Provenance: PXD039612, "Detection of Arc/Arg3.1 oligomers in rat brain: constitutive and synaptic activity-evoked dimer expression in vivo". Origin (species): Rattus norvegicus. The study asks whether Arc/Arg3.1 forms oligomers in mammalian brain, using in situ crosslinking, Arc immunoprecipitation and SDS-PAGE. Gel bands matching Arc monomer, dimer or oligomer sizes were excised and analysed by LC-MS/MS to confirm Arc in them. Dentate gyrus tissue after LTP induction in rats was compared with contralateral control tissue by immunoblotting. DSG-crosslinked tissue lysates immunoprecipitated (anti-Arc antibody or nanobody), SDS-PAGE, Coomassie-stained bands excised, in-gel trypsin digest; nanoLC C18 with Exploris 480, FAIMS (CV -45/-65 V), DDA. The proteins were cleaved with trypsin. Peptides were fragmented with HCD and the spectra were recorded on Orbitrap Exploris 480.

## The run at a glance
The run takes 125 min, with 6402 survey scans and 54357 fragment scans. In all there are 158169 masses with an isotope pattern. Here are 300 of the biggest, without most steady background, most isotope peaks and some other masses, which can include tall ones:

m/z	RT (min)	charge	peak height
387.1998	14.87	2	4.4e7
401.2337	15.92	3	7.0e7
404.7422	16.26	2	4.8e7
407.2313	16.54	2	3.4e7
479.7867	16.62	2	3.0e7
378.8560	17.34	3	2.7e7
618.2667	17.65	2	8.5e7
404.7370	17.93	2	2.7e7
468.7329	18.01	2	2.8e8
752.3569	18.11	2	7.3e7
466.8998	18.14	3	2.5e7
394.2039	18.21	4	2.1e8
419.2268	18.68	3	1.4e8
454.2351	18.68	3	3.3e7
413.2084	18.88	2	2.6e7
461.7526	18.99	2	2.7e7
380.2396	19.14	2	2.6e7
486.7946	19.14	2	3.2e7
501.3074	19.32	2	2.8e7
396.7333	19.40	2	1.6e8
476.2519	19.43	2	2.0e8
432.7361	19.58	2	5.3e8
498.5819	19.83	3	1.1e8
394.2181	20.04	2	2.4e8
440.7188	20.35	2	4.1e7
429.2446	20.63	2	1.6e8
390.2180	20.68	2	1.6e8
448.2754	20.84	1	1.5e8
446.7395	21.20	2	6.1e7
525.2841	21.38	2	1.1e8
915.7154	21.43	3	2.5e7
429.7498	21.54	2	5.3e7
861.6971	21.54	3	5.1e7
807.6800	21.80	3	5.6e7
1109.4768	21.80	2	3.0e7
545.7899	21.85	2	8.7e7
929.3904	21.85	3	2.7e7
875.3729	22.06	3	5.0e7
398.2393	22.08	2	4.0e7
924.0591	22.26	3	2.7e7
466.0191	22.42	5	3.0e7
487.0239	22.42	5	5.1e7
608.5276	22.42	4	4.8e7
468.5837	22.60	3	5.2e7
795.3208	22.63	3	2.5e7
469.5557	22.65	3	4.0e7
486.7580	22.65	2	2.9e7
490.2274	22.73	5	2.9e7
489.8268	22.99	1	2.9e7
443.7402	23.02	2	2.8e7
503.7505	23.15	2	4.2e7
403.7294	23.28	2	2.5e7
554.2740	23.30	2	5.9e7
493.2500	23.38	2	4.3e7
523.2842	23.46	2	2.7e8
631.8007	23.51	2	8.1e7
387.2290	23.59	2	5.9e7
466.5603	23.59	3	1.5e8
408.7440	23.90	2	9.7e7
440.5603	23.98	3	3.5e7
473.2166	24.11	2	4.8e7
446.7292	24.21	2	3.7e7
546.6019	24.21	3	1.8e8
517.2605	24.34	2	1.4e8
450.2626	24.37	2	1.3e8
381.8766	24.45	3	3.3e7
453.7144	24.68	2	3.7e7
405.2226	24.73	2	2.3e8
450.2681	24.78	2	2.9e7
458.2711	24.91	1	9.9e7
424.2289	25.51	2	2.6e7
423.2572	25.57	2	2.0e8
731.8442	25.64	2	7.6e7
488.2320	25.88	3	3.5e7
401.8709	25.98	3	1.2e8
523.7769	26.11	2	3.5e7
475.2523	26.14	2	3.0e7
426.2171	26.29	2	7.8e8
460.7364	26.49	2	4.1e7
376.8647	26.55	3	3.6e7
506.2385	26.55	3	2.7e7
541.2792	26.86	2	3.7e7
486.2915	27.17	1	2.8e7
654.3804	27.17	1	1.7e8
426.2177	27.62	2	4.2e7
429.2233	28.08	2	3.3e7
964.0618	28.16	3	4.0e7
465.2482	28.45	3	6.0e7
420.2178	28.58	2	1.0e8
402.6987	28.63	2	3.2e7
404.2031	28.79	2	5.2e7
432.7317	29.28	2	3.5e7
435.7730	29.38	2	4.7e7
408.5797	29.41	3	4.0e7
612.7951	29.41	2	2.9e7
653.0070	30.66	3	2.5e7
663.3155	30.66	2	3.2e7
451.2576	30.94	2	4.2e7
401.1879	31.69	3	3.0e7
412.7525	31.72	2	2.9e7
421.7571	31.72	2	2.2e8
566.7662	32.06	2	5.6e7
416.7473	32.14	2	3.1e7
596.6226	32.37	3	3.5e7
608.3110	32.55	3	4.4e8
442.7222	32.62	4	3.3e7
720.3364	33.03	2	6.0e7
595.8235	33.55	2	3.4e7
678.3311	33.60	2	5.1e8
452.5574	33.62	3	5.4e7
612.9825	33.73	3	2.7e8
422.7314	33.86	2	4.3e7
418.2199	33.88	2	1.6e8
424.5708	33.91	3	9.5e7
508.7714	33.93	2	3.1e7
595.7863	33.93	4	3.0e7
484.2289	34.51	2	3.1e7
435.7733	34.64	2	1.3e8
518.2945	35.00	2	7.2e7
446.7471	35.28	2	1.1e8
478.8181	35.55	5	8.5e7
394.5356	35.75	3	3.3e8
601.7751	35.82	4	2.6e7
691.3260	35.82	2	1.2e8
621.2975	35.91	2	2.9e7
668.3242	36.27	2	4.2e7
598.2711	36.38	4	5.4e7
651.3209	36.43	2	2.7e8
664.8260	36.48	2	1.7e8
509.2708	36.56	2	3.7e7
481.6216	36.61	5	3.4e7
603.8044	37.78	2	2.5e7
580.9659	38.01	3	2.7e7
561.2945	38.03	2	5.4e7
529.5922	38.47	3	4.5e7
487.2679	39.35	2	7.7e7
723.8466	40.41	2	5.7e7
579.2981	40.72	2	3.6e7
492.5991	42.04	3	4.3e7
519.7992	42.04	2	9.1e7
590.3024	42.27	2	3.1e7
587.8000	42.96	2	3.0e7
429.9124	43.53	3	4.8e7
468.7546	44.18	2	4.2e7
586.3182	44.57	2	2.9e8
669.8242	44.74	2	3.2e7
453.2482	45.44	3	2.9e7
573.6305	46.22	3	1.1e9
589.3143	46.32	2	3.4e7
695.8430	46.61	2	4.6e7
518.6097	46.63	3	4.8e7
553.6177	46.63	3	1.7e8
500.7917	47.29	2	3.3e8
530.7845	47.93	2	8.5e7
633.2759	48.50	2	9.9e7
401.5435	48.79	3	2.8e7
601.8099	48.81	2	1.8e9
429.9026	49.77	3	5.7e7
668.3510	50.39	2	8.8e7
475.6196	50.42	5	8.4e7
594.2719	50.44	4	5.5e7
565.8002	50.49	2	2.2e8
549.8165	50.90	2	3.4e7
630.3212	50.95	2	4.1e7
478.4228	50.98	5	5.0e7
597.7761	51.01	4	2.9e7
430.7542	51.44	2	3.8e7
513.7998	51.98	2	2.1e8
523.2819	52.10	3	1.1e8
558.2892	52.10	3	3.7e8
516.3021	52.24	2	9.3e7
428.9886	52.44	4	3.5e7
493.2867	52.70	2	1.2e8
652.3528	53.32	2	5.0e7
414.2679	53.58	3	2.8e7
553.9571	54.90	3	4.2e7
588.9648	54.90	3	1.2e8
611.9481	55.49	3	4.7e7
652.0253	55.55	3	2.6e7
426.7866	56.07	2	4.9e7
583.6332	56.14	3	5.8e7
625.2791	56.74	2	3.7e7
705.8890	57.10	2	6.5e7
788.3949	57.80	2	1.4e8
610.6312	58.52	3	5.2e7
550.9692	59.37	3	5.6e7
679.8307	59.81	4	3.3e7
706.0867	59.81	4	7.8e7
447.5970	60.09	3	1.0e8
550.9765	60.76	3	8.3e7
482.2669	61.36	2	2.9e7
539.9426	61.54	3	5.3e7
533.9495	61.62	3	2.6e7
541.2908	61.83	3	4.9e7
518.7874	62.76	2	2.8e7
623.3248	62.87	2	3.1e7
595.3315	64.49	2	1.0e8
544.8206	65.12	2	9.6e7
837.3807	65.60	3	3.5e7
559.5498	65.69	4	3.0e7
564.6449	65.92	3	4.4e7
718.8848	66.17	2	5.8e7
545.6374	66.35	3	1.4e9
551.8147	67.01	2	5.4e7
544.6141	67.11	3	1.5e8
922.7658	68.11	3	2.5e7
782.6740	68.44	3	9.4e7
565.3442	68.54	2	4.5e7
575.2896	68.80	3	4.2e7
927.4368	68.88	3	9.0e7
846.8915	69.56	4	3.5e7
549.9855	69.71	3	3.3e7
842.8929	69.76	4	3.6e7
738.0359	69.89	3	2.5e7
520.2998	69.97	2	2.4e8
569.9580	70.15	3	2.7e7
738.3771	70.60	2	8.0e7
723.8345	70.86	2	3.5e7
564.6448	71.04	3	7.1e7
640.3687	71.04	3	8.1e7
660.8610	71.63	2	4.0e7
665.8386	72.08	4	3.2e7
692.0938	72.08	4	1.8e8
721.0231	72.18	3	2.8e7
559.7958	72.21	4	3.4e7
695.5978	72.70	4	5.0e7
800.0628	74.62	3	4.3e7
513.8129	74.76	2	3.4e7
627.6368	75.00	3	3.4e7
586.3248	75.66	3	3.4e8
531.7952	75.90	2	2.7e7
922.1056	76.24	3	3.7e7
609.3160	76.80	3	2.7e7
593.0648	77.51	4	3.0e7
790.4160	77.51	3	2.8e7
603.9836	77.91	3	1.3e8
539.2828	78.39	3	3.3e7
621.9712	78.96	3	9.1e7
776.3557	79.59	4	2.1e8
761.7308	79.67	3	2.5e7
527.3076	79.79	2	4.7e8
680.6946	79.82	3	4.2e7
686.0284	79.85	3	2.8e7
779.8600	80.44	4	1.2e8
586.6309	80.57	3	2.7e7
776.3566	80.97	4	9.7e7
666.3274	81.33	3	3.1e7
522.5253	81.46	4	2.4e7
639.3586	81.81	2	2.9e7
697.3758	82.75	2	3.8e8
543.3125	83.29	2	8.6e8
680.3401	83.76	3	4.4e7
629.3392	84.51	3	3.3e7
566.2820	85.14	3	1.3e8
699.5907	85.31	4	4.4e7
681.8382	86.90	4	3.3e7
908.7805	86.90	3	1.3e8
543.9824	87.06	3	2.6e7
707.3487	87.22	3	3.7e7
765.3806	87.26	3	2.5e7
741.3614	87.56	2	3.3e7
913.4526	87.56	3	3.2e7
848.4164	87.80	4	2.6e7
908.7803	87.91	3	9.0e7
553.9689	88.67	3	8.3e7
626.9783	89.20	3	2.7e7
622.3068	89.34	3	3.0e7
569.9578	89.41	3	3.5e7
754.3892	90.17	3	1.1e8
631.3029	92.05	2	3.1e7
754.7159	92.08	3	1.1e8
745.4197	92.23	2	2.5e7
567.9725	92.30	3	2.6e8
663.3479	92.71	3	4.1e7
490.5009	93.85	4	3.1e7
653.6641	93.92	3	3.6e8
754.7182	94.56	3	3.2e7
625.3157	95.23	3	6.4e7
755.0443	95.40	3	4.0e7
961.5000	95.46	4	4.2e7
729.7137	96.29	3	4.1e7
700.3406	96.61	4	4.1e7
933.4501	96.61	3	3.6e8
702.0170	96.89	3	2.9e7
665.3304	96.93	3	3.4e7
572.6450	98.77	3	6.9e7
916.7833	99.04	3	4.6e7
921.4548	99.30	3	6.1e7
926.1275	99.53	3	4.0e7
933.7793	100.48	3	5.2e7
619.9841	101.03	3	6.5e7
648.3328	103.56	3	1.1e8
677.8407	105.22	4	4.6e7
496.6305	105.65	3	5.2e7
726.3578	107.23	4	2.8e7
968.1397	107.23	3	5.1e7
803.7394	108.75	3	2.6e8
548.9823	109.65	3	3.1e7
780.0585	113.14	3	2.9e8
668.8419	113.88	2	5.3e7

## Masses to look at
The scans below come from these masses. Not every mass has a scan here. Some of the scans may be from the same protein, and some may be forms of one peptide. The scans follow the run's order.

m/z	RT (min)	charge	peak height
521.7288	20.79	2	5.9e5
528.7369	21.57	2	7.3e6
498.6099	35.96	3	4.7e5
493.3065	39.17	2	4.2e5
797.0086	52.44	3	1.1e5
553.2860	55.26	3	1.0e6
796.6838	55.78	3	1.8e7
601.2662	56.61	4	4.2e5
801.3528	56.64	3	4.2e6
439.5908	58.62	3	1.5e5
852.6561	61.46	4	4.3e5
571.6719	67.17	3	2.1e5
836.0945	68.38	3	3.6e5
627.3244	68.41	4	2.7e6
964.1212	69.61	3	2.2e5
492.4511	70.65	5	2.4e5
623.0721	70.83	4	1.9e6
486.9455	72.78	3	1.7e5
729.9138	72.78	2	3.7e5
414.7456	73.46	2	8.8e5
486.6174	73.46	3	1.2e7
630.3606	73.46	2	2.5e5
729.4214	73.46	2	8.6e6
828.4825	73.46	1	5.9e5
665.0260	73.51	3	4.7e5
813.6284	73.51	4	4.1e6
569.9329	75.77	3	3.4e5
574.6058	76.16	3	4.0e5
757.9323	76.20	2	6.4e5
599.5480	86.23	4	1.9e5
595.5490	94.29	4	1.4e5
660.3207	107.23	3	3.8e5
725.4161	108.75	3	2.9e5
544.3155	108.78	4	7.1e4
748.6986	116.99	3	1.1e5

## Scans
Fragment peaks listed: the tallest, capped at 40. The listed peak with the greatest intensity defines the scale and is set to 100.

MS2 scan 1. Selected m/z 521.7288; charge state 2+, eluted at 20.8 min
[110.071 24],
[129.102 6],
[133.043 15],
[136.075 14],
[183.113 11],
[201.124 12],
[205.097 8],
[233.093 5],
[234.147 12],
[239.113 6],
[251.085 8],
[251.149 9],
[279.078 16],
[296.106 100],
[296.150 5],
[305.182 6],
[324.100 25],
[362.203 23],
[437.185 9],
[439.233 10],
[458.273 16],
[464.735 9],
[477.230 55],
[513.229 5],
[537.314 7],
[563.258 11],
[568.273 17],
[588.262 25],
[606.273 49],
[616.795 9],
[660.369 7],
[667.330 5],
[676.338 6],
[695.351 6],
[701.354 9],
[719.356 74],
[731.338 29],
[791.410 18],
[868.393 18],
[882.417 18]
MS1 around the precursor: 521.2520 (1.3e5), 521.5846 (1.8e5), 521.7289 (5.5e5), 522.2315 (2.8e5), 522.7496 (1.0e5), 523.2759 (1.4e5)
First choice: C[+57.0215]YLEDGASK
Conf.: 0.99
Protein: Neuronal growth regulator 1 (Negr1, Q9Z0J8)
Peak annotations: a2 = 296.106, y7 = 719.356, y5 = 477.230, y6 = 606.273, y6-H2O = 588.262, b2 = 324.100, y4 = 362.203, y8 = 882.417, a1 = 133.043, Y immonium = 136.075, y2 = 234.147, b3 = 437.185, y3 = 305.182, y1-H2O = 129.102

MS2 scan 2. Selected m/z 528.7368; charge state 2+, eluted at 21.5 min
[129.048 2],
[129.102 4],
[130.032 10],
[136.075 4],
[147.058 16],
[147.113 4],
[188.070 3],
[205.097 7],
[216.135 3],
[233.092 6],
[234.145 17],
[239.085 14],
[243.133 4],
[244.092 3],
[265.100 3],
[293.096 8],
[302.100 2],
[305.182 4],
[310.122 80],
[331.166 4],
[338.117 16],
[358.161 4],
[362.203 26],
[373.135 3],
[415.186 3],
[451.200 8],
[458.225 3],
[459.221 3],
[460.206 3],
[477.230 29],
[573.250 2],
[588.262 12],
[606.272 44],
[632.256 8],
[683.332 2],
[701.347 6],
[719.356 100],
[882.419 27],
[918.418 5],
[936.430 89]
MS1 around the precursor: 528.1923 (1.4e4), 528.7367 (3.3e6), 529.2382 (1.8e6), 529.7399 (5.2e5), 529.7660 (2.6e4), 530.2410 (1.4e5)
Relative to scan 1, this peptide measures about 14.02 Da heavier. Shared peaks include that scan's y2, y3, y4, y5, y6, y7 and y8. Moved by the same mass: that scan's b2 to 338.117, b3 to 451.200.
First choice: C[+71.0371]YLEDGASK
Conf.: 0.90
Protein: Neuronal growth regulator 1 (Negr1, Q9Z0J8)
Peak annotations: y7 = 719.356, a2 = 310.122, y6 = 606.272, y5 = 477.230, y8 = 882.419, y4 = 362.203, y2 = 234.145, a1 = 147.058, b2 = 338.117, y6-H2O = 588.262, b3 = 451.200, y7-H2O = 701.347, y1-H2O = 129.102, y3 = 305.182, LED internal = 358.161, Y immonium = 136.075, y1 = 147.113, LE internal = 243.133, y2-H2O = 216.135, y5-NH3 = 460.206, DGA internal = 244.092, EDGA internal = 373.135, y5-H2O = 459.221, EDG internal = 302.100

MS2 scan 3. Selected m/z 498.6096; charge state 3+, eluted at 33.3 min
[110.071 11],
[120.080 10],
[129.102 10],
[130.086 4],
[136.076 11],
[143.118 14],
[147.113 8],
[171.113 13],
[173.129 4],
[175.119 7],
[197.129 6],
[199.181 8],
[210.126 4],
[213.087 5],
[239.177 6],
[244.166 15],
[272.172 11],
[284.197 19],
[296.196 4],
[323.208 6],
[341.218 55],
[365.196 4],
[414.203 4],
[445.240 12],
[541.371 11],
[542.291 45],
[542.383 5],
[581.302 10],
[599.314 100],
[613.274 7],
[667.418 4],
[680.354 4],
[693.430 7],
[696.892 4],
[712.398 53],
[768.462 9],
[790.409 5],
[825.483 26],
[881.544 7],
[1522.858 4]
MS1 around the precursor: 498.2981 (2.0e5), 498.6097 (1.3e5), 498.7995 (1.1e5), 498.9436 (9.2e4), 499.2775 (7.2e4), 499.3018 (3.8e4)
First choice: TM[+15.9949]QVHLTVQVPPK
Conf.: 0.99
Protein: Neuronal growth regulator 1 (Negr1, Q9Z0J8)
Peak annotations: y3 = 341.218, y2 = 244.166, y3++ = 171.113, H immonium = 110.071, y1-H2O = 129.102, y7 = 768.462, y1 = 147.113, b5 = 613.274, y8 = 881.544, y3-H2O = 323.208, y6 = 667.418, y12++ = 696.892, y1-NH3 = 130.086, b7++ = 414.203, QVH internal = 365.196
Probable second peptide in the scan: AVILGPPGSGK [z=2] - b3 = 284.197, y5 = 445.240, y6 = 542.291, y7 = 599.314, y8 = 712.398, y9 = 825.483

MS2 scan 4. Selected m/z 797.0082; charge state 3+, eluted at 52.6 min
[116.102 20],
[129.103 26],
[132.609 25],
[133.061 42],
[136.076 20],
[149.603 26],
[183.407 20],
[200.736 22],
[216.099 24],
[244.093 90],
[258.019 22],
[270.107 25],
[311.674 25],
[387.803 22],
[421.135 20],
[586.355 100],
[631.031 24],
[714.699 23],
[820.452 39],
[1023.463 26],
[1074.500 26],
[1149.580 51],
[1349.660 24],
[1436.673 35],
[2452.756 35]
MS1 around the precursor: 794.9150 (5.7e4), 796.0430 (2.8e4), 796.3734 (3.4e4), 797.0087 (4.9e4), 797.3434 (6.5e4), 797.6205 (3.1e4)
First choice: DQAGEYEC[+57.0215]SAEN[+0.9840]DVSFPDVKK
Conf.: 0.85
Protein: Neuronal growth regulator 1 (Negr1, Q9Z0J8)
Peak annotations: y5 = 586.355, b2 = 244.093, y10 = 1149.580, y7 = 820.452, y13 = 1436.673, y1-H2O = 129.103, a2 = 216.099, y12 = 1349.660, Y immonium = 136.076

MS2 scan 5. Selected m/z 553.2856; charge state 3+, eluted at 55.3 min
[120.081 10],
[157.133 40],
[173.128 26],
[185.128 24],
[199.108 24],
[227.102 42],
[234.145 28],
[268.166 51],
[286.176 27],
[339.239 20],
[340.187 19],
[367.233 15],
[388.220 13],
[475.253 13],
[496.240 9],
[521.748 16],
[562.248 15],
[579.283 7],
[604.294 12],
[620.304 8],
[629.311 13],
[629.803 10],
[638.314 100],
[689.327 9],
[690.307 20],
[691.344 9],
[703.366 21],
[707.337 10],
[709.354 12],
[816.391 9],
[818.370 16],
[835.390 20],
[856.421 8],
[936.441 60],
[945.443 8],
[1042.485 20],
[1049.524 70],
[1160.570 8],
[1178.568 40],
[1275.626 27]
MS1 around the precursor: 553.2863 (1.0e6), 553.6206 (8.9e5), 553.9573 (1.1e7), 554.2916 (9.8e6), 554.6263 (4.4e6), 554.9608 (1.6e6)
First choice: EHIIDTFVVESPSGK
Conf.: 0.90
Protein: Glycylpeptide N-tetradecanoyltransferase (Nmt2, A0A8I5ZLL5)
Peak annotations: y7 = 703.366, y5 = 475.253, y4 = 388.220, b6 = 709.354, y6 = 604.294, F immonium = 120.081, b6-H2O = 691.344, b7 = 856.421

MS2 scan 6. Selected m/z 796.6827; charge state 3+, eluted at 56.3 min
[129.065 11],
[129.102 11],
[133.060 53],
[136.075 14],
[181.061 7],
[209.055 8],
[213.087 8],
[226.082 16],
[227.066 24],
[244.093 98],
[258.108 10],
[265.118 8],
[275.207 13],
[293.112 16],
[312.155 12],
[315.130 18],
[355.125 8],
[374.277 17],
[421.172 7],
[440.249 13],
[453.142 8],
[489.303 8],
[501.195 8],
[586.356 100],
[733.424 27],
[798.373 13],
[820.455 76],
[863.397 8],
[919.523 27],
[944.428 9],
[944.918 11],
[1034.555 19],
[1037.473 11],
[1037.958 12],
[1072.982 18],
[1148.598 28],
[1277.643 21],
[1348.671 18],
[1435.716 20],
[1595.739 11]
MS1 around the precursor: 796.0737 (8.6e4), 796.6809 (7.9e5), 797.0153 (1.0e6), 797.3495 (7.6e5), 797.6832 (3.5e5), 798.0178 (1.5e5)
Relative to scan 4, the neutral mass is about 0.98 Da lighter. The peaks in common include that scan's b2, y5 and y7. Shifted by that mass: scan 4's y10 to 1148.598, y12 to 1348.671, y13 to 1435.716.
First choice: DQAGEYEC[+57.0215]SAENDVSFPDVKK
Conf.: 0.99
Protein: Neuronal growth regulator 1 (Negr1, Q9Z0J8)
Peak annotations: y5 = 586.356, b2 = 244.093, y7 = 820.455, y10 = 1148.598, y6 = 733.424, y8 = 919.523, b2-NH3 = 227.066, y11 = 1277.643, y13 = 1435.716, y9 = 1034.555, y19++ = 1072.982, y12 = 1348.671, b3 = 315.130, y3 = 374.277, b2-H2O = 226.082, EY internal = 293.112, Y immonium = 136.075, PDVK internal = 440.249, y2 = 275.207, y14++ = 798.373, PDV internal = 312.155, AG internal = 129.065, y1-H2O = 129.102, y14 = 1595.739, AGE internal = 258.108, y16++ = 944.428, YEC[+57.0215] internal = 453.142, PD internal = 213.087, b4-NH3 = 355.125, y4 = 489.303, EY-CO internal = 265.118, b5 = 501.195, AGEY internal = 421.172

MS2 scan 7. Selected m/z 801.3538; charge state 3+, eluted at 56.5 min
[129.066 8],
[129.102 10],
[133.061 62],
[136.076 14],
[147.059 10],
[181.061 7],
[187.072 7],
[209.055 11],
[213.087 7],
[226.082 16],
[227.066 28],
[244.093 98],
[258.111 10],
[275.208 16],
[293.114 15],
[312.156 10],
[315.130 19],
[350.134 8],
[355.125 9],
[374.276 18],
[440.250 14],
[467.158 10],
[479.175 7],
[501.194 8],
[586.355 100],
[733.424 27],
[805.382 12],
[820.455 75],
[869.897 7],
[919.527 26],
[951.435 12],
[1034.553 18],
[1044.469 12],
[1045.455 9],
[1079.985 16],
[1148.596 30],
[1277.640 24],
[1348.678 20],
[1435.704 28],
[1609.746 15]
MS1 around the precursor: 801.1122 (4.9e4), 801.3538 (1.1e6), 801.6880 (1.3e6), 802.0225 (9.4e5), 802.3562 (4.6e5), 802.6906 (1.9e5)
Relative to scan 6, this peptide measures about 14.01 Da heavier. Shared peaks include scan 6's y6, y7, y8, y9, y10, y11, y12 and y13. Moved by the same mass, divided by the ion's charge: that scan's y14 to 1609.746, y14++ to 805.382, y16++ to 951.435, y19++ to 1079.985.
First choice: DQAGEYEC[+71.0371]SAENDVSFPDVKK
Conf.: 0.90
Protein: Neuronal growth regulator 1 (Negr1, Q9Z0J8)
Peak annotations: y5 = 586.355, b2 = 244.093, y7 = 820.455, y10 = 1148.596, y13 = 1435.704, b2-NH3 = 227.066, y6 = 733.424, y8 = 919.527, y11 = 1277.640, y12 = 1348.678, b3 = 315.130, y9 = 1034.553, y3 = 374.276, y19++ = 1079.985, b2-H2O = 226.082, y2 = 275.208, y14 = 1609.746, EY internal = 293.114, Y immonium = 136.076, PDVK internal = 440.250, y18++ = 1044.469, y16++ = 951.435, y14++ = 805.382, AGE internal = 258.111, PDV internal = 312.156, y1-H2O = 129.102, YEC[+71.0371] internal = 467.158, b4-NH3 = 355.125, GEY internal = 350.134, b5 = 501.194, AG internal = 129.066, y15++ = 869.897, GE internal = 187.072, GEYE internal = 479.175, PD internal = 213.087

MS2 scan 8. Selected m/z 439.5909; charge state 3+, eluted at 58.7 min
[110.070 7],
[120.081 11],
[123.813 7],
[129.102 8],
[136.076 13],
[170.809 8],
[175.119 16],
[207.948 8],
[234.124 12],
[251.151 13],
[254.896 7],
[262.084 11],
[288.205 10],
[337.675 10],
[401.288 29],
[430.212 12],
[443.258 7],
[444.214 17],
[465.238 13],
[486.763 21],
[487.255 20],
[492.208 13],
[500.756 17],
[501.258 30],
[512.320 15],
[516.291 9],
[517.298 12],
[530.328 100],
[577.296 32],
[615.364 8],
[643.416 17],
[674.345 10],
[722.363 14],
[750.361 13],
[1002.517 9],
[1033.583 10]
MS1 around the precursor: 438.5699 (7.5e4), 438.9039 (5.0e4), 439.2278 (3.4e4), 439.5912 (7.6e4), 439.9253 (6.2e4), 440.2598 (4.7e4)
First choice: LKYDGPIEILR
Conf.: 0.99
Protein: Gamma-aminobutyric acid receptor subunit alpha-4 (Gabra4, P28471)
Peak annotations: y4 = 530.328, b5 = 577.296, y3 = 401.288, y5 = 643.416, y1 = 175.119, y4-H2O = 512.320, Y immonium = 136.076, b6 = 674.345, y2 = 288.205, b6++ = 337.675

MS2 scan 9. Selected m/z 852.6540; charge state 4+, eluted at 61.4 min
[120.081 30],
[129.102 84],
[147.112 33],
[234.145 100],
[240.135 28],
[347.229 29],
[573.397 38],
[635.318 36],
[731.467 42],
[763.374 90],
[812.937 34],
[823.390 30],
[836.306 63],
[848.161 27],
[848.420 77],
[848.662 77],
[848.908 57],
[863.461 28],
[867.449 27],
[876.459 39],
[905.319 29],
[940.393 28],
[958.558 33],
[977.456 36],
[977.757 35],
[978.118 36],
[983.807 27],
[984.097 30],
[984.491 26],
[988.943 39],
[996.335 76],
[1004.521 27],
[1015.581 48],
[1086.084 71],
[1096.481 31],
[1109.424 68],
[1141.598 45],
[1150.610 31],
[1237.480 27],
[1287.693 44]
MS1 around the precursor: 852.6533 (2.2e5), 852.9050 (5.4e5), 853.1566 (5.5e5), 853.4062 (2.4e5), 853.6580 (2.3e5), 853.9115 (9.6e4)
First choice: RDYSLQIQNVDVTDDGPYTC[+71.0371]SVQTQHTPR
Conf.: 0.35
Protein: Neuronal growth regulator 1 (Negr1, Q9Z0J8), if the peptide is right
Peak annotations: b6 = 763.374, b7 = 876.459, y17++ = 988.943, b5 = 635.318, y14++ = 823.390, b8 = 1004.521, y7 = 867.449, prec-H2O++++ = 848.161

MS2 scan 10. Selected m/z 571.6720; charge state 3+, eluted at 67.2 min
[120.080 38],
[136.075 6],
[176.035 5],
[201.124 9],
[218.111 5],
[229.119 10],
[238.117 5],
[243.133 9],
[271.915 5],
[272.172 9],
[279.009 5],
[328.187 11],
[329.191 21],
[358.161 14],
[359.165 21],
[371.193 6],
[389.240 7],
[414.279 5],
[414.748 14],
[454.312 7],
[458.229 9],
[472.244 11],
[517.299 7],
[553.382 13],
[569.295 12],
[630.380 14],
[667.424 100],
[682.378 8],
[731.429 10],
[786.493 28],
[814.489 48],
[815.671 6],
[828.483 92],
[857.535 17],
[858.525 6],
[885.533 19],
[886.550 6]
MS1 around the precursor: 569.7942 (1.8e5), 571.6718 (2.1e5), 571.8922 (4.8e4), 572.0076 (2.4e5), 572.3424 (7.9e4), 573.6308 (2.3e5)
First choice: VRVVVNFAPTIQEIK
Conf.: 0.99
Protein: Neuronal growth regulator 1 (Negr1, Q9Z0J8)
Peak annotations: b6 = 667.424, y7 = 828.483, b7 = 814.489, b2-NH3++ = 120.080, a7 = 786.493, b8 = 885.533, a8 = 857.535, y7++ = 414.748, y5 = 630.380, b5 = 553.382, PTIQE internal = 569.295, y6 = 731.429, EI internal = 243.133, PTIQEI internal = 682.378, y4 = 517.299, b4 = 454.312, y3 = 389.240, IQE internal = 371.193

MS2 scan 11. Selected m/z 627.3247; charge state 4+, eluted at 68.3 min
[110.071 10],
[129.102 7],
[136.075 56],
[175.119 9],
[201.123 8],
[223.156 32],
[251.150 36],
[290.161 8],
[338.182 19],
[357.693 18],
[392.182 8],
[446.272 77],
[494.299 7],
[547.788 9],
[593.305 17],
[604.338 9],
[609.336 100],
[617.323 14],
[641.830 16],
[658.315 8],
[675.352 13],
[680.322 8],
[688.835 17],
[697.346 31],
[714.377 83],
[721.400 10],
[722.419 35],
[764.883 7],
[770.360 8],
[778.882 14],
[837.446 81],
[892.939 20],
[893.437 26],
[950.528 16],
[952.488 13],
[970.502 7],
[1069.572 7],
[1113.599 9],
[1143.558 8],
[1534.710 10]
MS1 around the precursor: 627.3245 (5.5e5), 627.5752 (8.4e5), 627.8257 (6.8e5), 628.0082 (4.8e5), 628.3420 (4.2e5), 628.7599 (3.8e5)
First choice: HISPSAKPFENGQYLDIYGITR
Conf.: 0.99
Protein: Neuronal growth regulator 1 (Negr1, Q9Z0J8)
Peak annotations: y5 = 609.336, y7 = 837.446, y4 = 446.272, Y immonium = 136.075, b2 = 251.150, y6 = 722.419, a2 = 223.156, b13++ = 697.346, y15++ = 893.437, b16++ = 892.939, b3 = 338.182, b6 = 593.305, b13-NH3++ = 688.835, y8 = 950.528, b14++ = 778.882, b7 = 721.400, H immonium = 110.071, y1 = 175.119, y9 = 1113.599, b10++ = 547.788, YLD internal = 392.182, IS internal = 201.123, b14-NH3++ = 770.360

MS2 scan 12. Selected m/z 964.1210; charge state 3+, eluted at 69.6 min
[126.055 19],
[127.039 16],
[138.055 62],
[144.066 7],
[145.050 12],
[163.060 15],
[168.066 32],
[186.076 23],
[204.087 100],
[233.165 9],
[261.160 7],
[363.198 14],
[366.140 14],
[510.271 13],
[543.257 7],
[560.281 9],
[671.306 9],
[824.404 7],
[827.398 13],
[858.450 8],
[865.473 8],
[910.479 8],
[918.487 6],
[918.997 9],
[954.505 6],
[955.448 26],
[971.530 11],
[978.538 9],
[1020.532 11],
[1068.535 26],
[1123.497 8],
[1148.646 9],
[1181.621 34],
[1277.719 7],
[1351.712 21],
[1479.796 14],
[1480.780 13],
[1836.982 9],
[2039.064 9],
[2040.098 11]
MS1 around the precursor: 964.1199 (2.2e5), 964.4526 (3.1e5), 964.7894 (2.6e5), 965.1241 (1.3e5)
First choice: LFNGQQGIIIQN[+1054.3700]FSTR
Conf.: 0.90
Protein: Neuronal growth regulator 1 (Negr1, Q9Z0J8)
Peak annotations: HexNAc = 204.087, HexNAc fragment = 138.055, HexNAc-2H2O = 168.066, HexNAc-H2O = 186.076, y3 = 363.198, HexHexNAc = 366.140, y4 = 510.271, b9 = 971.530, b5 = 560.281, Y0++ iso1 = 918.997, y8 = 978.538, a2 = 233.165, y10 = 1148.646, b6-NH3 = 671.306, Y1 = 2039.064, b8 = 858.450, HexNAc fragment = 144.066, b2 = 261.160, b5-NH3 = 543.257, b9-NH3 = 954.505, Y0++ = 918.487

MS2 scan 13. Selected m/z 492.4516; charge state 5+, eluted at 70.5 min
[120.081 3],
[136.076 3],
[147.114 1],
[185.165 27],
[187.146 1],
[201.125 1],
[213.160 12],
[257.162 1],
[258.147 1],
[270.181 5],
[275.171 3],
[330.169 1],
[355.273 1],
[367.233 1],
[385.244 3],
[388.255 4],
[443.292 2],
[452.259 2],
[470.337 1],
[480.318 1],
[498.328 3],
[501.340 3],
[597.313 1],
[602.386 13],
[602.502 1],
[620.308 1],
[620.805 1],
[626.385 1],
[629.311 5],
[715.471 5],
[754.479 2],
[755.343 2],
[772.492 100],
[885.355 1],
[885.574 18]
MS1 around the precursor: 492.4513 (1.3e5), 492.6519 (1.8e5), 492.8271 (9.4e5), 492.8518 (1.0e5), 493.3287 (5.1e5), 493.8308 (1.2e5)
First choice: LTDFLSFYTLPSTVM[+15.9949]HHPAHK
Conf.: 0.60
Protein: Glycylpeptide N-tetradecanoyltransferase (Nmt2, A0A8I5ZLL5), if the peptide is right
Peak annotations: y11++ = 629.311, F immonium = 120.081, Y immonium = 136.076, y4 = 452.259, y11-NH3++ = 620.805, a2 = 187.146, b3 = 330.169, y11-CH4SO++ = 597.313, y11-H2O++ = 620.308, y1 = 147.114
Probable second peptide in the scan: VLGLTLLQK [z=2] - b2 = 213.160, b3 = 270.181, y2 = 275.171, y3 = 388.255, y4 = 501.340, y5 = 602.386, y6 = 715.471, y7 = 772.492, y8 = 885.574

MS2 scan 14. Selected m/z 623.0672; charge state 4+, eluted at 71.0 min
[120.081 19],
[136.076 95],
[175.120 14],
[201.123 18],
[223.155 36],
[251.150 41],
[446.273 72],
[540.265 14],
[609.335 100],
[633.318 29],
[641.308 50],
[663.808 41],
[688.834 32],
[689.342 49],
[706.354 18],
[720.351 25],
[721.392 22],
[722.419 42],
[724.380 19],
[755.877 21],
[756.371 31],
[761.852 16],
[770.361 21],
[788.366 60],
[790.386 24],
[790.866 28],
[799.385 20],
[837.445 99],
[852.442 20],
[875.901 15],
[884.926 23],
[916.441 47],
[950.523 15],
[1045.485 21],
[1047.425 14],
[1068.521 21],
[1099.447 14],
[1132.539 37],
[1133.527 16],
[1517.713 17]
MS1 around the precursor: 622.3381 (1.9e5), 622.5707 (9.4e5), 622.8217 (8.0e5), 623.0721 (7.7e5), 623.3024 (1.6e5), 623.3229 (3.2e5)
First choice: HISPSAKPFENGQ[-17.0265]YLDIYGITR
Conf.: 0.35
Runners-up: HISPSAKPFEN[-17.0265]GQYLDIYGITR - 0.05
Protein: Neuronal growth regulator 1 (Negr1, Q9Z0J8), if the peptide is right
Peak annotations, taking the likeliest candidate: y5 = 609.335, y7 = 837.445, Y immonium = 136.076, y4 = 446.273, y12-H2O++ = 689.342, y6 = 722.419, b2 = 251.150, a2 = 223.155, b13++ = 688.834, b12++ = 633.318, y15++ = 884.926, b7 = 721.392, b14++ = 770.361, F immonium = 120.081, IS internal = 201.123, b14-NH3++ = 761.852, b16-NH3++ = 875.901, y8 = 950.523, y1 = 175.120

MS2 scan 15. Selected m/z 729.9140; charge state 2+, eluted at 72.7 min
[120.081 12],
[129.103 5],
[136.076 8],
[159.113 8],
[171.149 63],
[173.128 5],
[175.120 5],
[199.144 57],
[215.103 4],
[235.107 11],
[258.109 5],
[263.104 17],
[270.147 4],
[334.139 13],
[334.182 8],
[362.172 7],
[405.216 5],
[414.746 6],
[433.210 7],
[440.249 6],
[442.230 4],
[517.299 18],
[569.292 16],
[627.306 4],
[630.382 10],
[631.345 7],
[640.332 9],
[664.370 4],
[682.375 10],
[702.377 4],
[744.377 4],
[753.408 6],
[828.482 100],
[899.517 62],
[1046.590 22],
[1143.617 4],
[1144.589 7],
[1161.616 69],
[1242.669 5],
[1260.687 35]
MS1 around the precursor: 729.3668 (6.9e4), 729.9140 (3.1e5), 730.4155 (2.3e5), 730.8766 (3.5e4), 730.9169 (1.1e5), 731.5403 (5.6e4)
Compared with scan 10, the neutral mass is about 254.18 Da lighter. Recurring here: that scan's y4, y5, y7 and y7++. Shifted by that mass: that scan's b8 to 631.345 (b6 here).
First choice: VVVN[+0.9840]FAPTIQEIK
Conf.: 0.99
Protein: Neuronal growth regulator 1 (Negr1, Q9Z0J8)
Peak annotations: y7 = 828.482, y10 = 1161.616, a2 = 171.149, y8 = 899.517, b2 = 199.144, y11 = 1260.687, y9 = 1046.590, y4 = 517.299, N[+0.9840]F internal = 263.104, PTIQE internal = 569.292, N[+0.9840]FA internal = 334.139, F immonium = 120.081, N[+0.9840]F-CO internal = 235.107, PTIQEI internal = 682.375, y5 = 630.382, VN[+0.9840]FA internal = 433.210, b6 = 631.345, VN[+0.9840]F internal = 362.172, y10-NH3 = 1144.589, y7++ = 414.746, PTIQ internal = 440.249, y11-H2O = 1242.669, QE internal = 258.109, y1-H2O = 129.103, VN[+0.9840] internal = 215.103, APT internal = 270.147

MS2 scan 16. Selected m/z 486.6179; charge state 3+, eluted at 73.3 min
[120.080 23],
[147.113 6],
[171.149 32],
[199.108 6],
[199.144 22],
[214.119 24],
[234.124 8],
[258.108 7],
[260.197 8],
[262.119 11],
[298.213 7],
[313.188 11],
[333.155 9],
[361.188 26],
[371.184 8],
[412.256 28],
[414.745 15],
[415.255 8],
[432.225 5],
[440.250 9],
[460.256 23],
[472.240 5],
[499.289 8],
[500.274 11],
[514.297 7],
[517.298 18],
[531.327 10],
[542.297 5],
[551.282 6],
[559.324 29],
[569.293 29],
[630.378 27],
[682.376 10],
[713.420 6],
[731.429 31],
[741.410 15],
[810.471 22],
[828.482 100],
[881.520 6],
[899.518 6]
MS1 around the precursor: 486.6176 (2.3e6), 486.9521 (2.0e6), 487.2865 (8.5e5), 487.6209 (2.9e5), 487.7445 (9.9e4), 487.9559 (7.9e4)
Relative to scan 15, the neutral mass is about 0.98 Da lighter. Shared peaks include that scan's b2, y4, y5, y7, y7++ and y8.
First choice: VVVNFAPTIQEIK
Conf.: 0.99
Protein: Neuronal growth regulator 1 (Negr1, Q9Z0J8)
Peak annotations: y7 = 828.482, a2 = 171.149, y6 = 731.429, PTIQE internal = 569.293, b5 = 559.324, b4 = 412.256, y5 = 630.378, VNF internal = 361.188, VN internal = 214.119, F immonium = 120.080, VVNF internal = 460.256, y7-H2O = 810.471, b2 = 199.144, y4 = 517.298, y7++ = 414.745, y4-NH3 = 500.274, VVN internal = 313.188, NF internal = 262.119, PTIQEI internal = 682.376, a5 = 531.327, PTIQ internal = 440.250, NFA internal = 333.155, y2 = 260.197, y4-H2O = 499.289, NF-CO internal = 234.124, b3 = 298.213, QE internal = 258.108, y6-H2O = 713.420, y1 = 147.113, y8 = 899.518, PT internal = 199.108, VNFA internal = 432.225, TIQE internal = 472.240, b5-NH3 = 542.297

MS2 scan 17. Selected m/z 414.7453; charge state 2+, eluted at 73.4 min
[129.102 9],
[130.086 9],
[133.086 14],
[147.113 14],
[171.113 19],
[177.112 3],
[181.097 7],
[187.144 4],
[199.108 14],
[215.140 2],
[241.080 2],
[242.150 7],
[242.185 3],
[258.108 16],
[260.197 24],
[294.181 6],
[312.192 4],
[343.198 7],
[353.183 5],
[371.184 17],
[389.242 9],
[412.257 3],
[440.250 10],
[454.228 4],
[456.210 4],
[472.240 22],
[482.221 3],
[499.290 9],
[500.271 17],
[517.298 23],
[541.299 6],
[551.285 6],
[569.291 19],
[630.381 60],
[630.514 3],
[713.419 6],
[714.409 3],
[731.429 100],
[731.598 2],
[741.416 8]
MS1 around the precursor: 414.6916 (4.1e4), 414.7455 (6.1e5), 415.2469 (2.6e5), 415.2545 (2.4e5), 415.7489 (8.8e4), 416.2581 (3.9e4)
Compared with scan 16, the neutral mass is about 629.36 Da lighter. The two peak together, so the shorter may have broken off the longer in the ion source. The peaks in common include scan 16's y1, y2, y4, y5 and y6.
First choice: PTIQEIK
Conf.: 0.99
Protein: Neuronal growth regulator 1 (Negr1, Q9Z0J8) (or a close relative)
Peak annotations: y6 = 731.429, y5 = 630.381, y2 = 260.197, y4 = 517.298, TIQE internal = 472.240, b5 = 569.291, a2 = 171.113, y4-NH3 = 500.271, QE internal = 258.108, b2 = 199.108, y1 = 147.113, b4 = 440.250, y3 = 389.242, y1-H2O = 129.102, y4-H2O = 499.290, y1-NH3 = 130.086, b2-H2O = 181.097, IQ internal = 242.150, TIQ internal = 343.198, a5 = 541.299, y6-H2O = 713.419, b5-H2O = 551.285, b3-H2O = 294.181, TI-CO internal = 187.144, b3 = 312.192, y6-NH3 = 714.409, a4 = 412.257, y2-H2O = 242.185, TI internal = 215.140

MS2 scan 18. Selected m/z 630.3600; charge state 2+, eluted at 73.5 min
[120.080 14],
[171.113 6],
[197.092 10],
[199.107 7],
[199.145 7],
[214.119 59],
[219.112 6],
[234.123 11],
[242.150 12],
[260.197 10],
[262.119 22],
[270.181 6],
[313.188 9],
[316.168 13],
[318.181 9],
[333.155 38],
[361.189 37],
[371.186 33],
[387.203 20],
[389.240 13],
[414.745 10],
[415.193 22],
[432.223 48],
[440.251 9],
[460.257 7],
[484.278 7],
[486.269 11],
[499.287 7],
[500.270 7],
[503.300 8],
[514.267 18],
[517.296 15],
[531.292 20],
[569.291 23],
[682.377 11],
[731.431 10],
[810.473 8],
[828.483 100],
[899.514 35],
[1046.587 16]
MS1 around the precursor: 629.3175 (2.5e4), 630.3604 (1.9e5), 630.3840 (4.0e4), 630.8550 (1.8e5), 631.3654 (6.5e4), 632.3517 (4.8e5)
Compared with scan 16, the neutral mass is about 198.13 Da lighter. The two peak together, so the shorter may have broken off the longer in the ion source. Shared peaks include scan 16's y2, y4, y6, y7, y7++ and y8. Moved by the same mass: scan 16's b5 to 361.189 (b3 here).
First choice: VNFAPTIQEIK
Conf.: 0.90
Protein: Neuronal growth regulator 1 (Negr1, Q9Z0J8)
Peak annotations: y7 = 828.483, b2 = 214.119, b4 = 432.223, NFA internal = 333.155, b3 = 361.189, y8 = 899.514, PTIQE internal = 569.291, NF internal = 262.119, b4-NH3 = 415.193, y9 = 1046.587, y4 = 517.296, F immonium = 120.080, FAP internal = 316.168, y3 = 389.240, IQ internal = 242.150, NF-CO internal = 234.123, PTIQEI internal = 682.377, b2-NH3 = 197.092, y6 = 731.431, y2 = 260.197, y7++ = 414.745, PTIQ internal = 440.251, y7-H2O = 810.473, y4-H2O = 499.287, y4-NH3 = 500.270, IQEI internal = 484.278, PT internal = 199.107, PT-CO internal = 171.113, FA internal = 219.112

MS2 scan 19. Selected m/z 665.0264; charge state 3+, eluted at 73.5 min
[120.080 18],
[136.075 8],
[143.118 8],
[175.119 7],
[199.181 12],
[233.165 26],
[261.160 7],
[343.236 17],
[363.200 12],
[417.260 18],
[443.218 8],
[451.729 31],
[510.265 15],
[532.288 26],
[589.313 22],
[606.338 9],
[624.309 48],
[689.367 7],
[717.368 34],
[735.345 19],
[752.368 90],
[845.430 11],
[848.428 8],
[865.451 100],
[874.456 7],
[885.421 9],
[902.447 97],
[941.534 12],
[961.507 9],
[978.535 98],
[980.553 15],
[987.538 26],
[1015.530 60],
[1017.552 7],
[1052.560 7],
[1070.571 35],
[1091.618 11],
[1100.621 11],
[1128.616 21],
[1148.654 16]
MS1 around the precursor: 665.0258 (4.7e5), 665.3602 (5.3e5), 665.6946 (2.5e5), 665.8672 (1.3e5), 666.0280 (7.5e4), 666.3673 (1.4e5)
First choice: RLFN[+0.9840]GQQGIIIQNFSTR
Conf.: 0.98
Protein: Neuronal growth regulator 1 (Negr1, Q9Z0J8)
Peak annotations: y7 = 865.451, y8 = 978.535, b8 = 902.447, y6 = 752.368, b9 = 1015.530, y5 = 624.309, b6 = 717.368, b8++ = 451.729, LF-CO internal = 233.165, b4 = 532.288, a9 = 987.538, b5 = 589.313, b10 = 1128.616, y6-NH3 = 735.345, F immonium = 120.080, b3 = 417.260, y4 = 510.265, y3 = 363.200, y9 = 1091.618, b7 = 845.430, a10 = 1100.621, y8-NH3 = 961.507, b8-NH3 = 885.421, y7-NH3 = 848.428, b8-NH3++ = 443.218, y1 = 175.119, LF internal = 261.160, a8 = 874.456

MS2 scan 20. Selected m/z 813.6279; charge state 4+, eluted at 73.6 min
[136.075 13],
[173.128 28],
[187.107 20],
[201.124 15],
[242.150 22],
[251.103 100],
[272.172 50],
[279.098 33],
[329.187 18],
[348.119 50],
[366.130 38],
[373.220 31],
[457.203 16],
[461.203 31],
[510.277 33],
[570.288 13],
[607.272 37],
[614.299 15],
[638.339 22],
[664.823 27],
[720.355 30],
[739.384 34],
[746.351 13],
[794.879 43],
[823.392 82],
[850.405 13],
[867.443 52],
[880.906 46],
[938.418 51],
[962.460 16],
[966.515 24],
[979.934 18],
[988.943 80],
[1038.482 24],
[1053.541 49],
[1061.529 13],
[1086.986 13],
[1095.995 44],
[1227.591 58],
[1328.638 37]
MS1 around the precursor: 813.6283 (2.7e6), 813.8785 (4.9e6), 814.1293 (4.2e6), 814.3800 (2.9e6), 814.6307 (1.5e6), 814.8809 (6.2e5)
First choice: DYSLQIQNVDVTDDGPYTC[+71.0371]SVQTQHTPR
Conf.: 0.90
Protein: Neuronal growth regulator 1 (Negr1, Q9Z0J8)
Peak annotations: a2 = 251.103, y14++ = 823.392, y17++ = 988.943, y10 = 1227.591, y7 = 867.443, y16++ = 938.418, b3-H2O = 348.119, y2 = 272.172, y9 = 1053.541, y15++ = 880.906, y19++ = 1095.995, y13++ = 794.879, b3 = 366.130, y11 = 1328.638, b5 = 607.272, y6 = 739.384, b2 = 279.098, y4 = 510.277, y3 = 373.220, b4-H2O = 461.203, b6 = 720.355, SL-CO internal = 173.128, y11++ = 664.823, y18++ = 1038.482, y8 = 966.515, y5 = 638.339, LQ internal = 242.150, SV internal = 187.107, y17-H2O++ = 979.934, b8 = 962.460, QNVD internal = 457.203, y10++ = 614.299, SL internal = 201.124, Y immonium = 136.075, y19-H2O++ = 1086.986, b9 = 1061.529, y12++ = 746.351

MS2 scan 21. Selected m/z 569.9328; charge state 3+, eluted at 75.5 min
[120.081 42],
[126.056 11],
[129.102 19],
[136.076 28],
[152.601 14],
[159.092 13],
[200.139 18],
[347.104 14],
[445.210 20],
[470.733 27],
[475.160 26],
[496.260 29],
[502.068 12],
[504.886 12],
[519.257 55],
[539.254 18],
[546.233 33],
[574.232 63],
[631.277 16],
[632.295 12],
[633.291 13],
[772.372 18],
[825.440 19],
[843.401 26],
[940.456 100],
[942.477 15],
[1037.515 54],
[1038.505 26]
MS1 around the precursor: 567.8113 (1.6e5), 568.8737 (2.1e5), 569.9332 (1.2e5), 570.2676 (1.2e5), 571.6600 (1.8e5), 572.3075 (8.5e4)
First choice: C[+57.0215]EGAGVPPPAFEWYK
Conf.: 0.99
Protein: Neuronal growth regulator 1 (Negr1, Q9Z0J8)
Peak annotations: y7 = 940.456, b6 = 574.232, y8++ = 519.257, y8 = 1037.515, F immonium = 120.081, a6 = 546.233, y3 = 496.260, Y immonium = 136.076, y7++ = 470.733, b5 = 475.160, y6 = 843.401, PAFE internal = 445.210, y1-H2O = 129.102, y5 = 772.372, b3 = 347.104, W immonium = 159.092

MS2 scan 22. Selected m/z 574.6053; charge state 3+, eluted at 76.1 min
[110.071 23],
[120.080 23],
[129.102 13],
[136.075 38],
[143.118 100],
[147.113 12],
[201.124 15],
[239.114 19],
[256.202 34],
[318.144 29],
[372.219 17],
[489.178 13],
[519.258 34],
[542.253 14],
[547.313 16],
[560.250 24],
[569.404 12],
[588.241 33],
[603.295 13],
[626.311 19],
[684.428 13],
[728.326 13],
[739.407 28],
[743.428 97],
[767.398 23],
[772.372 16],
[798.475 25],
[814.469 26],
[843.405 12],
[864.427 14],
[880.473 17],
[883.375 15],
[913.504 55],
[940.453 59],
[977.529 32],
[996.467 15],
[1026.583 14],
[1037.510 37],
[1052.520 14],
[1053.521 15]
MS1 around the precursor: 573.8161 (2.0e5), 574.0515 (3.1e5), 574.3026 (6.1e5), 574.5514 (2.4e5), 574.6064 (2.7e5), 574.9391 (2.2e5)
Compared with scan 21, this peptide measures about 14.02 Da heavier. Recurring here: that scan's y5, y6, y7, y8 and y8++. Moved by the same mass: that scan's b5 to 489.178, b6 to 588.241.
First choice: C[+57.0215]E[+14.0157]GAGVPPPAFEWYK
Conf.: 0.85
Protein: Neuronal growth regulator 1 (Negr1, Q9Z0J8)
Peak annotations: y7 = 940.453, Y immonium = 136.075, y8 = 1037.510, y8++ = 519.258, b6 = 588.241, a6 = 560.250, F immonium = 120.080, y5 = 772.372, y1-H2O = 129.102, b5 = 489.178, y1 = 147.113, y6 = 843.405

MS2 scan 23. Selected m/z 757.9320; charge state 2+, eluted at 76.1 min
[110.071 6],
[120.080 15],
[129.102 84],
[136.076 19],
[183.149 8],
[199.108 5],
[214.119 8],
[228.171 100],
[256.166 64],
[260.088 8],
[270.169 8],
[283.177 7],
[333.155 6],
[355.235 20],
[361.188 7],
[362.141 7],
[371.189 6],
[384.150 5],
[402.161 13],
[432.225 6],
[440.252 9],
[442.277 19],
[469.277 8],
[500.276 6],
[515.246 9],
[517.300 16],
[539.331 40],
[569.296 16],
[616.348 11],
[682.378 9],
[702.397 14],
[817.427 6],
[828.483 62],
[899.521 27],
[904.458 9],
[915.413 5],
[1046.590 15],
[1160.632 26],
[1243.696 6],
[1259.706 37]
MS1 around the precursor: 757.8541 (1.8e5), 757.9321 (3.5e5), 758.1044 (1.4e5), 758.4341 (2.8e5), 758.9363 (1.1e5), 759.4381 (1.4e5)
Relative to scan 16, this peptide measures about 57.02 Da heavier. The peaks in common include scan 16's y4, y7 and y8. Shifted by that mass: scan 16's b2 to 256.166, b3 to 355.235, b4 to 469.277, b5 to 616.348.
First choice: [+57.0215]-VVVNFAPTIQEIK
Conf.: 0.65
Protein: Neuronal growth regulator 1 (Negr1, Q9Z0J8), if the peptide is right
Peak annotations: a2 = 228.171, a1 = 129.102, b2 = 256.166, y7 = 828.483, y11 = 1259.706, y8 = 899.521, y10 = 1160.632, b3 = 355.235, PTIQE internal = 569.296, y4 = 517.300, y9 = 1046.590, F immonium = 120.080, b5 = 616.348, PTIQ internal = 440.252, PTIQEI internal = 682.378, b4 = 469.277, VN internal = 214.119, VNF internal = 361.188, NFA internal = 333.155, VNFA internal = 432.225, y4-NH3 = 500.276, PT internal = 199.108

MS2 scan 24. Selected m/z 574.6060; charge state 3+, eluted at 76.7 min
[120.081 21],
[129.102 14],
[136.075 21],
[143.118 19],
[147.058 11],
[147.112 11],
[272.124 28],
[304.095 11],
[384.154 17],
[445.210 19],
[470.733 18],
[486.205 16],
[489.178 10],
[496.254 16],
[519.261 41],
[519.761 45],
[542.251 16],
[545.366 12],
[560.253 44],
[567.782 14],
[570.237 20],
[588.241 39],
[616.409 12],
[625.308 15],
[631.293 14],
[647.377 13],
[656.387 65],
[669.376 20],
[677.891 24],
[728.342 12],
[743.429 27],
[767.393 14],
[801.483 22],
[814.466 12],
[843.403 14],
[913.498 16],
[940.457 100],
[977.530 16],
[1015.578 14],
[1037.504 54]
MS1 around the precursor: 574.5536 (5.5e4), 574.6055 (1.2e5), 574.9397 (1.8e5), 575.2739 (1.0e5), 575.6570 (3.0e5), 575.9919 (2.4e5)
The same precursor as scan 22. Shared peaks include scan 22's b5, b6, y1, y6, y7, y8 and y8++.
First choice: C[+57.0215]E[+14.0157]GAGVPPPAFEWYK
Conf.: 0.90
Protein: Neuronal growth regulator 1 (Negr1, Q9Z0J8)
Peak annotations: y7 = 940.457, y8 = 1037.504, y8++ iso1 = 519.761, a6 = 560.253, y8++ = 519.261, b6 = 588.241, E[+14.0157]GA internal = 272.124, F immonium = 120.081, Y immonium = 136.075, b6-H2O = 570.237, PAFE internal = 445.210, y7++ = 470.733, y3 = 496.254, y4 = 625.308, y6 = 843.403, y9++ = 567.782, y1-H2O = 129.102, PPAFEW internal = 728.342, b2 = 304.095, y1 = 147.112, b5 = 489.178

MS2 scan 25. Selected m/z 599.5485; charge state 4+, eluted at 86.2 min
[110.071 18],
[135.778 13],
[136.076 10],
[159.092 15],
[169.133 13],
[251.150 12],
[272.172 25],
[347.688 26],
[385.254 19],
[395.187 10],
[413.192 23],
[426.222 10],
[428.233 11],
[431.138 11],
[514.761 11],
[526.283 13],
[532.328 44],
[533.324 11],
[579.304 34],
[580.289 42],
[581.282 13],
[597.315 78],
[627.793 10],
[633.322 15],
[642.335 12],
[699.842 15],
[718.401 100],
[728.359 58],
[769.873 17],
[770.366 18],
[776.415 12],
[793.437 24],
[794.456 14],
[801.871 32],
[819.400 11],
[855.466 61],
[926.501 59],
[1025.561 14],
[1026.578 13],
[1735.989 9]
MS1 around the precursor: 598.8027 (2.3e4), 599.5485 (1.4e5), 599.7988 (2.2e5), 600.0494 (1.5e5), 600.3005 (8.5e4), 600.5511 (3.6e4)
First choice: QFHLAPVM[+15.9949]GDEEVAHWFLPR
Conf.: 0.99
Protein: Glycylpeptide N-tetradecanoyltransferase (Nmt2, A0A8I5ZLL5)
Peak annotations: y5 = 718.401, b5 = 597.315, y6 = 855.466, y7 = 926.501, y12++ = 728.359, y4 = 532.328, b5-NH3 = 580.289, b5-H2O = 579.304, y13++ = 801.871, b6++ = 347.688, y2 = 272.172, b7 = 793.437, b3 = 413.192, y3 = 385.254, H immonium = 110.071, y13-CH4SO++ = 769.873, W immonium = 159.092, y11++ = 699.842, y10-H2O++ = 633.322, y8 = 1025.561, b4 = 526.283, y10++ = 642.335, b7-NH3 = 776.415, HL internal = 251.150, y6++ = 428.233, GDEE internal = 431.138, b3-H2O = 395.187

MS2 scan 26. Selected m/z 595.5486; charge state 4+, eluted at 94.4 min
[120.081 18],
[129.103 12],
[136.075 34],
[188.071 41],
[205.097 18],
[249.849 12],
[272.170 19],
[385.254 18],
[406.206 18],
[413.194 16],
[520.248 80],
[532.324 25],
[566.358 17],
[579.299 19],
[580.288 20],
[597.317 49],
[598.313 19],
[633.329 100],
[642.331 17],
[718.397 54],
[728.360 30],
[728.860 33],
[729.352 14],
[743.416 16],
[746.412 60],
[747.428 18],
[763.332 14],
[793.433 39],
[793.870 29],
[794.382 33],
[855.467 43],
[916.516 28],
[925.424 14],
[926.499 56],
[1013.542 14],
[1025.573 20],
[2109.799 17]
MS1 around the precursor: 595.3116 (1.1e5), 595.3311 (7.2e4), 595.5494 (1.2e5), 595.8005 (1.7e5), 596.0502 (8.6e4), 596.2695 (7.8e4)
Relative to scan 25, this peptide measures about 16.00 Da lighter. The peaks in common include scan 25's y3, y4, y5, y6, y7, y8, y10++ and y12++. Moved by the same mass, divided by the ion's charge: scan 25's y13++ to 793.870.
First choice: QFHLAPVMGDEEVAHWFLPR
Conf.: 0.99
Protein: Glycylpeptide N-tetradecanoyltransferase (Nmt2, A0A8I5ZLL5)
Peak annotations: y10-H2O++ = 633.329, y7 = 926.499, y5 = 718.397, b5 = 597.317, y6 = 855.467, b7 = 793.433, y12++ iso1 = 728.860, y12++ = 728.360, y13++ = 793.870, y4 = 532.324, y8 = 1025.573, b5-NH3 = 580.288, y2 = 272.170, b5-H2O = 579.299, F immonium = 120.081, y3 = 385.254, y10++ = 642.331, b3 = 413.194

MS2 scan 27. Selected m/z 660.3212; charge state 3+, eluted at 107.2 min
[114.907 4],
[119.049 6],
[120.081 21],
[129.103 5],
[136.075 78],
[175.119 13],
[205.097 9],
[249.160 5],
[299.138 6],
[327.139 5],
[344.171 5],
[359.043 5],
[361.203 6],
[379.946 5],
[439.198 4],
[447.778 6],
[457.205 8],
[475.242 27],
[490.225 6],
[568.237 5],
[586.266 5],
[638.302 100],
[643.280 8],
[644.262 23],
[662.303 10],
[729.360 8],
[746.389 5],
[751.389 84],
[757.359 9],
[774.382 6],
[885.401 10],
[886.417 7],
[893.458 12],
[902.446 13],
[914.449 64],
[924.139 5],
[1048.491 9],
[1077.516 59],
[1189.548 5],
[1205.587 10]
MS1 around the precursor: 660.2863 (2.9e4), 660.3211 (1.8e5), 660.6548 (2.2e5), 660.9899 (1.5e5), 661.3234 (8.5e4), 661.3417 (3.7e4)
First choice: FGIGDGNLQYYLYNWR
Conf.: 0.99
Protein: Glycylpeptide N-tetradecanoyltransferase (Nmt2, A0A8I5ZLL5)
Peak annotations: y4 = 638.302, y5 = 751.389, Y immonium = 136.075, y6 = 914.449, y7 = 1077.516, y3 = 475.242, b7-NH3 = 644.262, F immonium = 120.081, b9 = 902.446, y1 = 175.119, b9-NH3 = 885.401, y8 = 1205.587, b8-NH3 = 757.359, b2 = 205.097, b10-NH3 = 1048.491, b7-H2O = 643.280, b8 = 774.382, y2 = 361.203, b5 = 490.225, y2-NH3 = 344.171, a8 = 746.389

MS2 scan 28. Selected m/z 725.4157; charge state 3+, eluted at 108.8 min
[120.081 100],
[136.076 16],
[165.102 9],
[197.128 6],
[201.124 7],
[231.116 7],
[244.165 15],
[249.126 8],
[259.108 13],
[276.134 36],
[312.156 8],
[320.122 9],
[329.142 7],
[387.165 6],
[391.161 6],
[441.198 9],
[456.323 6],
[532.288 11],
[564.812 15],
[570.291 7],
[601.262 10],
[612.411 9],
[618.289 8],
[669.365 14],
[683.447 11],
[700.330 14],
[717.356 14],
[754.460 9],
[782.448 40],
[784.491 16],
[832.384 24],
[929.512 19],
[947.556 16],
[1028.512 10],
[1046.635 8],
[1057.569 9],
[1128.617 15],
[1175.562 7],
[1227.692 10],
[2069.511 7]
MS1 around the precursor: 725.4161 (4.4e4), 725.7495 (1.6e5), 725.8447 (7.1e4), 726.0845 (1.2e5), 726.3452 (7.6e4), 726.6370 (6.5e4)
First choice: RVNLEGIFQAVYTAGVVLPK
Conf.: 0.99
Protein: Glycylpeptide N-tetradecanoyltransferase (Nmt2, A0A8I5ZLL5)
Peak annotations: b2-NH3++ = 120.081, b7 = 782.448, FQ internal = 276.134, b8 = 929.512, y9 = 947.556, y8 = 784.491, Y immonium = 136.076, b10++ = 564.812, y2 = 244.165, b10 = 1128.617, b6 = 669.365, y7 = 683.447, b11 = 1227.692, a7 = 754.460, y6 = 612.411, b9 = 1057.569, y10 = 1046.635, y4 = 456.323

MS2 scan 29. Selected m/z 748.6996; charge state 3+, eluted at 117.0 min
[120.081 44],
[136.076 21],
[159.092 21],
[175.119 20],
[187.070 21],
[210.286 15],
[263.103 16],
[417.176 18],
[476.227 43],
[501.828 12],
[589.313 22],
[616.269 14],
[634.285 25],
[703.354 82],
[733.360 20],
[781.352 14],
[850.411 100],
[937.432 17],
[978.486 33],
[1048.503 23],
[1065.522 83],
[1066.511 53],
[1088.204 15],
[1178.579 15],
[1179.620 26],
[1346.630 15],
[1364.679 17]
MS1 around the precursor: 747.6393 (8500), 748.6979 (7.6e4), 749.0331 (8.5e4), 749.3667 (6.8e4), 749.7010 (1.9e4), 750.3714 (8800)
First choice: FDATQAFVGELSQFNIWDR
Conf.: 0.90
Protein: Neuronal pentraxin-2 (Nptx2, P97738)
Peak annotations: y6 = 850.411, y8 = 1065.522, y5 = 703.354, F immonium = 120.081, y3 = 476.227, y7 = 978.486, b6 = 634.285, y8-NH3 = 1048.503, y4 = 589.313, W immonium = 159.092, DA internal = 187.070, y1 = 175.119, b4-H2O = 417.176, y11 = 1364.679, b9 = 937.432, b2 = 263.103, y11-H2O = 1346.630, y9 = 1178.579, b6-H2O = 616.269, b7 = 781.352

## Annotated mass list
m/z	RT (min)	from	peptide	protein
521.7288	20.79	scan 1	C[+57.0215]YLEDGASK	Negr1
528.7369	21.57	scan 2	C[+71.0371]YLEDGASK	Negr1
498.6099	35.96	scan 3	TM[+15.9949]QVHLTVQVPPK	Negr1
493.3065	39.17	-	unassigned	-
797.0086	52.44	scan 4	DQAGEYEC[+57.0215]SAEN[+0.9840]DVSFPDVKK	Negr1
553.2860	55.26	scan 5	EHIIDTFVVESPSGK	Nmt2
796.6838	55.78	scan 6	DQAGEYEC[+57.0215]SAENDVSFPDVKK	Negr1
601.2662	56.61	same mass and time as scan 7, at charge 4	DQAGEYEC[+71.0371]SAENDVSFPDVKK	Negr1
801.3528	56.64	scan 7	DQAGEYEC[+71.0371]SAENDVSFPDVKK	Negr1
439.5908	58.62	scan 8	LKYDGPIEILR	Gabra4
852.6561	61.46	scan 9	RDYSLQIQNVDVTDDGPYTC[+71.0371]SVQTQHTPR (only a guess)	Negr1, if the peptide is right
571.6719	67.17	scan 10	VRVVVNFAPTIQEIK	Negr1
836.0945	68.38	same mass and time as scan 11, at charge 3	HISPSAKPFENGQYLDIYGITR	Negr1
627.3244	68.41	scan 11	HISPSAKPFENGQYLDIYGITR	Negr1
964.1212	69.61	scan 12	LFNGQQGIIIQN[+1054.3700]FSTR	Negr1
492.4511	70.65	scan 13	LTDFLSFYTLPSTVM[+15.9949]HHPAHK (uncertain)	Nmt2, if the peptide is right
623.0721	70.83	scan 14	HISPSAKPFENGQ[-17.0265]YLDIYGITR (only a guess)	Negr1, if the peptide is right
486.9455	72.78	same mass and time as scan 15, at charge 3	VVVN[+0.9840]FAPTIQEIK	Negr1
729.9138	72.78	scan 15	VVVN[+0.9840]FAPTIQEIK	Negr1
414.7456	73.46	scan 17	PTIQEIK	Negr1 (or a close relative)
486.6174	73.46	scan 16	VVVNFAPTIQEIK	Negr1
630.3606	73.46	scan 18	VNFAPTIQEIK	Negr1
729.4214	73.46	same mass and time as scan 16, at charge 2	VVVNFAPTIQEIK	Negr1
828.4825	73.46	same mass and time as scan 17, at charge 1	PTIQEIK	Negr1 (or a close relative)
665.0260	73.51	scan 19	RLFN[+0.9840]GQQGIIIQNFSTR	Negr1
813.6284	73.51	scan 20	DYSLQIQNVDVTDDGPYTC[+71.0371]SVQTQHTPR	Negr1
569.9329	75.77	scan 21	C[+57.0215]EGAGVPPPAFEWYK	Negr1
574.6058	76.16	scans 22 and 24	C[+57.0215]E[+14.0157]GAGVPPPAFEWYK	Negr1
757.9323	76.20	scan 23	[+57.0215]-VVVNFAPTIQEIK (uncertain)	Negr1, if the peptide is right
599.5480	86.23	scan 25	QFHLAPVM[+15.9949]GDEEVAHWFLPR	Nmt2
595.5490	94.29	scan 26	QFHLAPVMGDEEVAHWFLPR	Nmt2
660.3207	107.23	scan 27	FGIGDGNLQYYLYNWR	Nmt2
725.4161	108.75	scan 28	RVNLEGIFQAVYTAGVVLPK	Nmt2
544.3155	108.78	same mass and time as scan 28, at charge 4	RVNLEGIFQAVYTAGVVLPK	Nmt2
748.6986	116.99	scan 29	FDATQAFVGELSQFNIWDR	Nptx2

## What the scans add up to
- Scans 1, 2, 3, 4, 6, 7, 10, 11, 12, 15, 16, 17, 18, 19, 20, 21, 22 and 24: 12 peptides of Neuronal growth regulator 1 (Negr1, Q9Z0J8). These scans cover residues 54-62, 94-134, 168-225, 239-253 and 257-273 of its 348 residues. 1 of the peptides could also come from a close relative. Scans 9, 14 and 23 may belong here too.
- Scans 5, 25, 26, 27 and 28: 4 peptides of Glycylpeptide N-tetradecanoyltransferase (Nmt2, A0A8I5ZLL5). These scans cover residues 303-322, 392-426 and 500-515 of its 529 residues. Scan 13 may belong here too.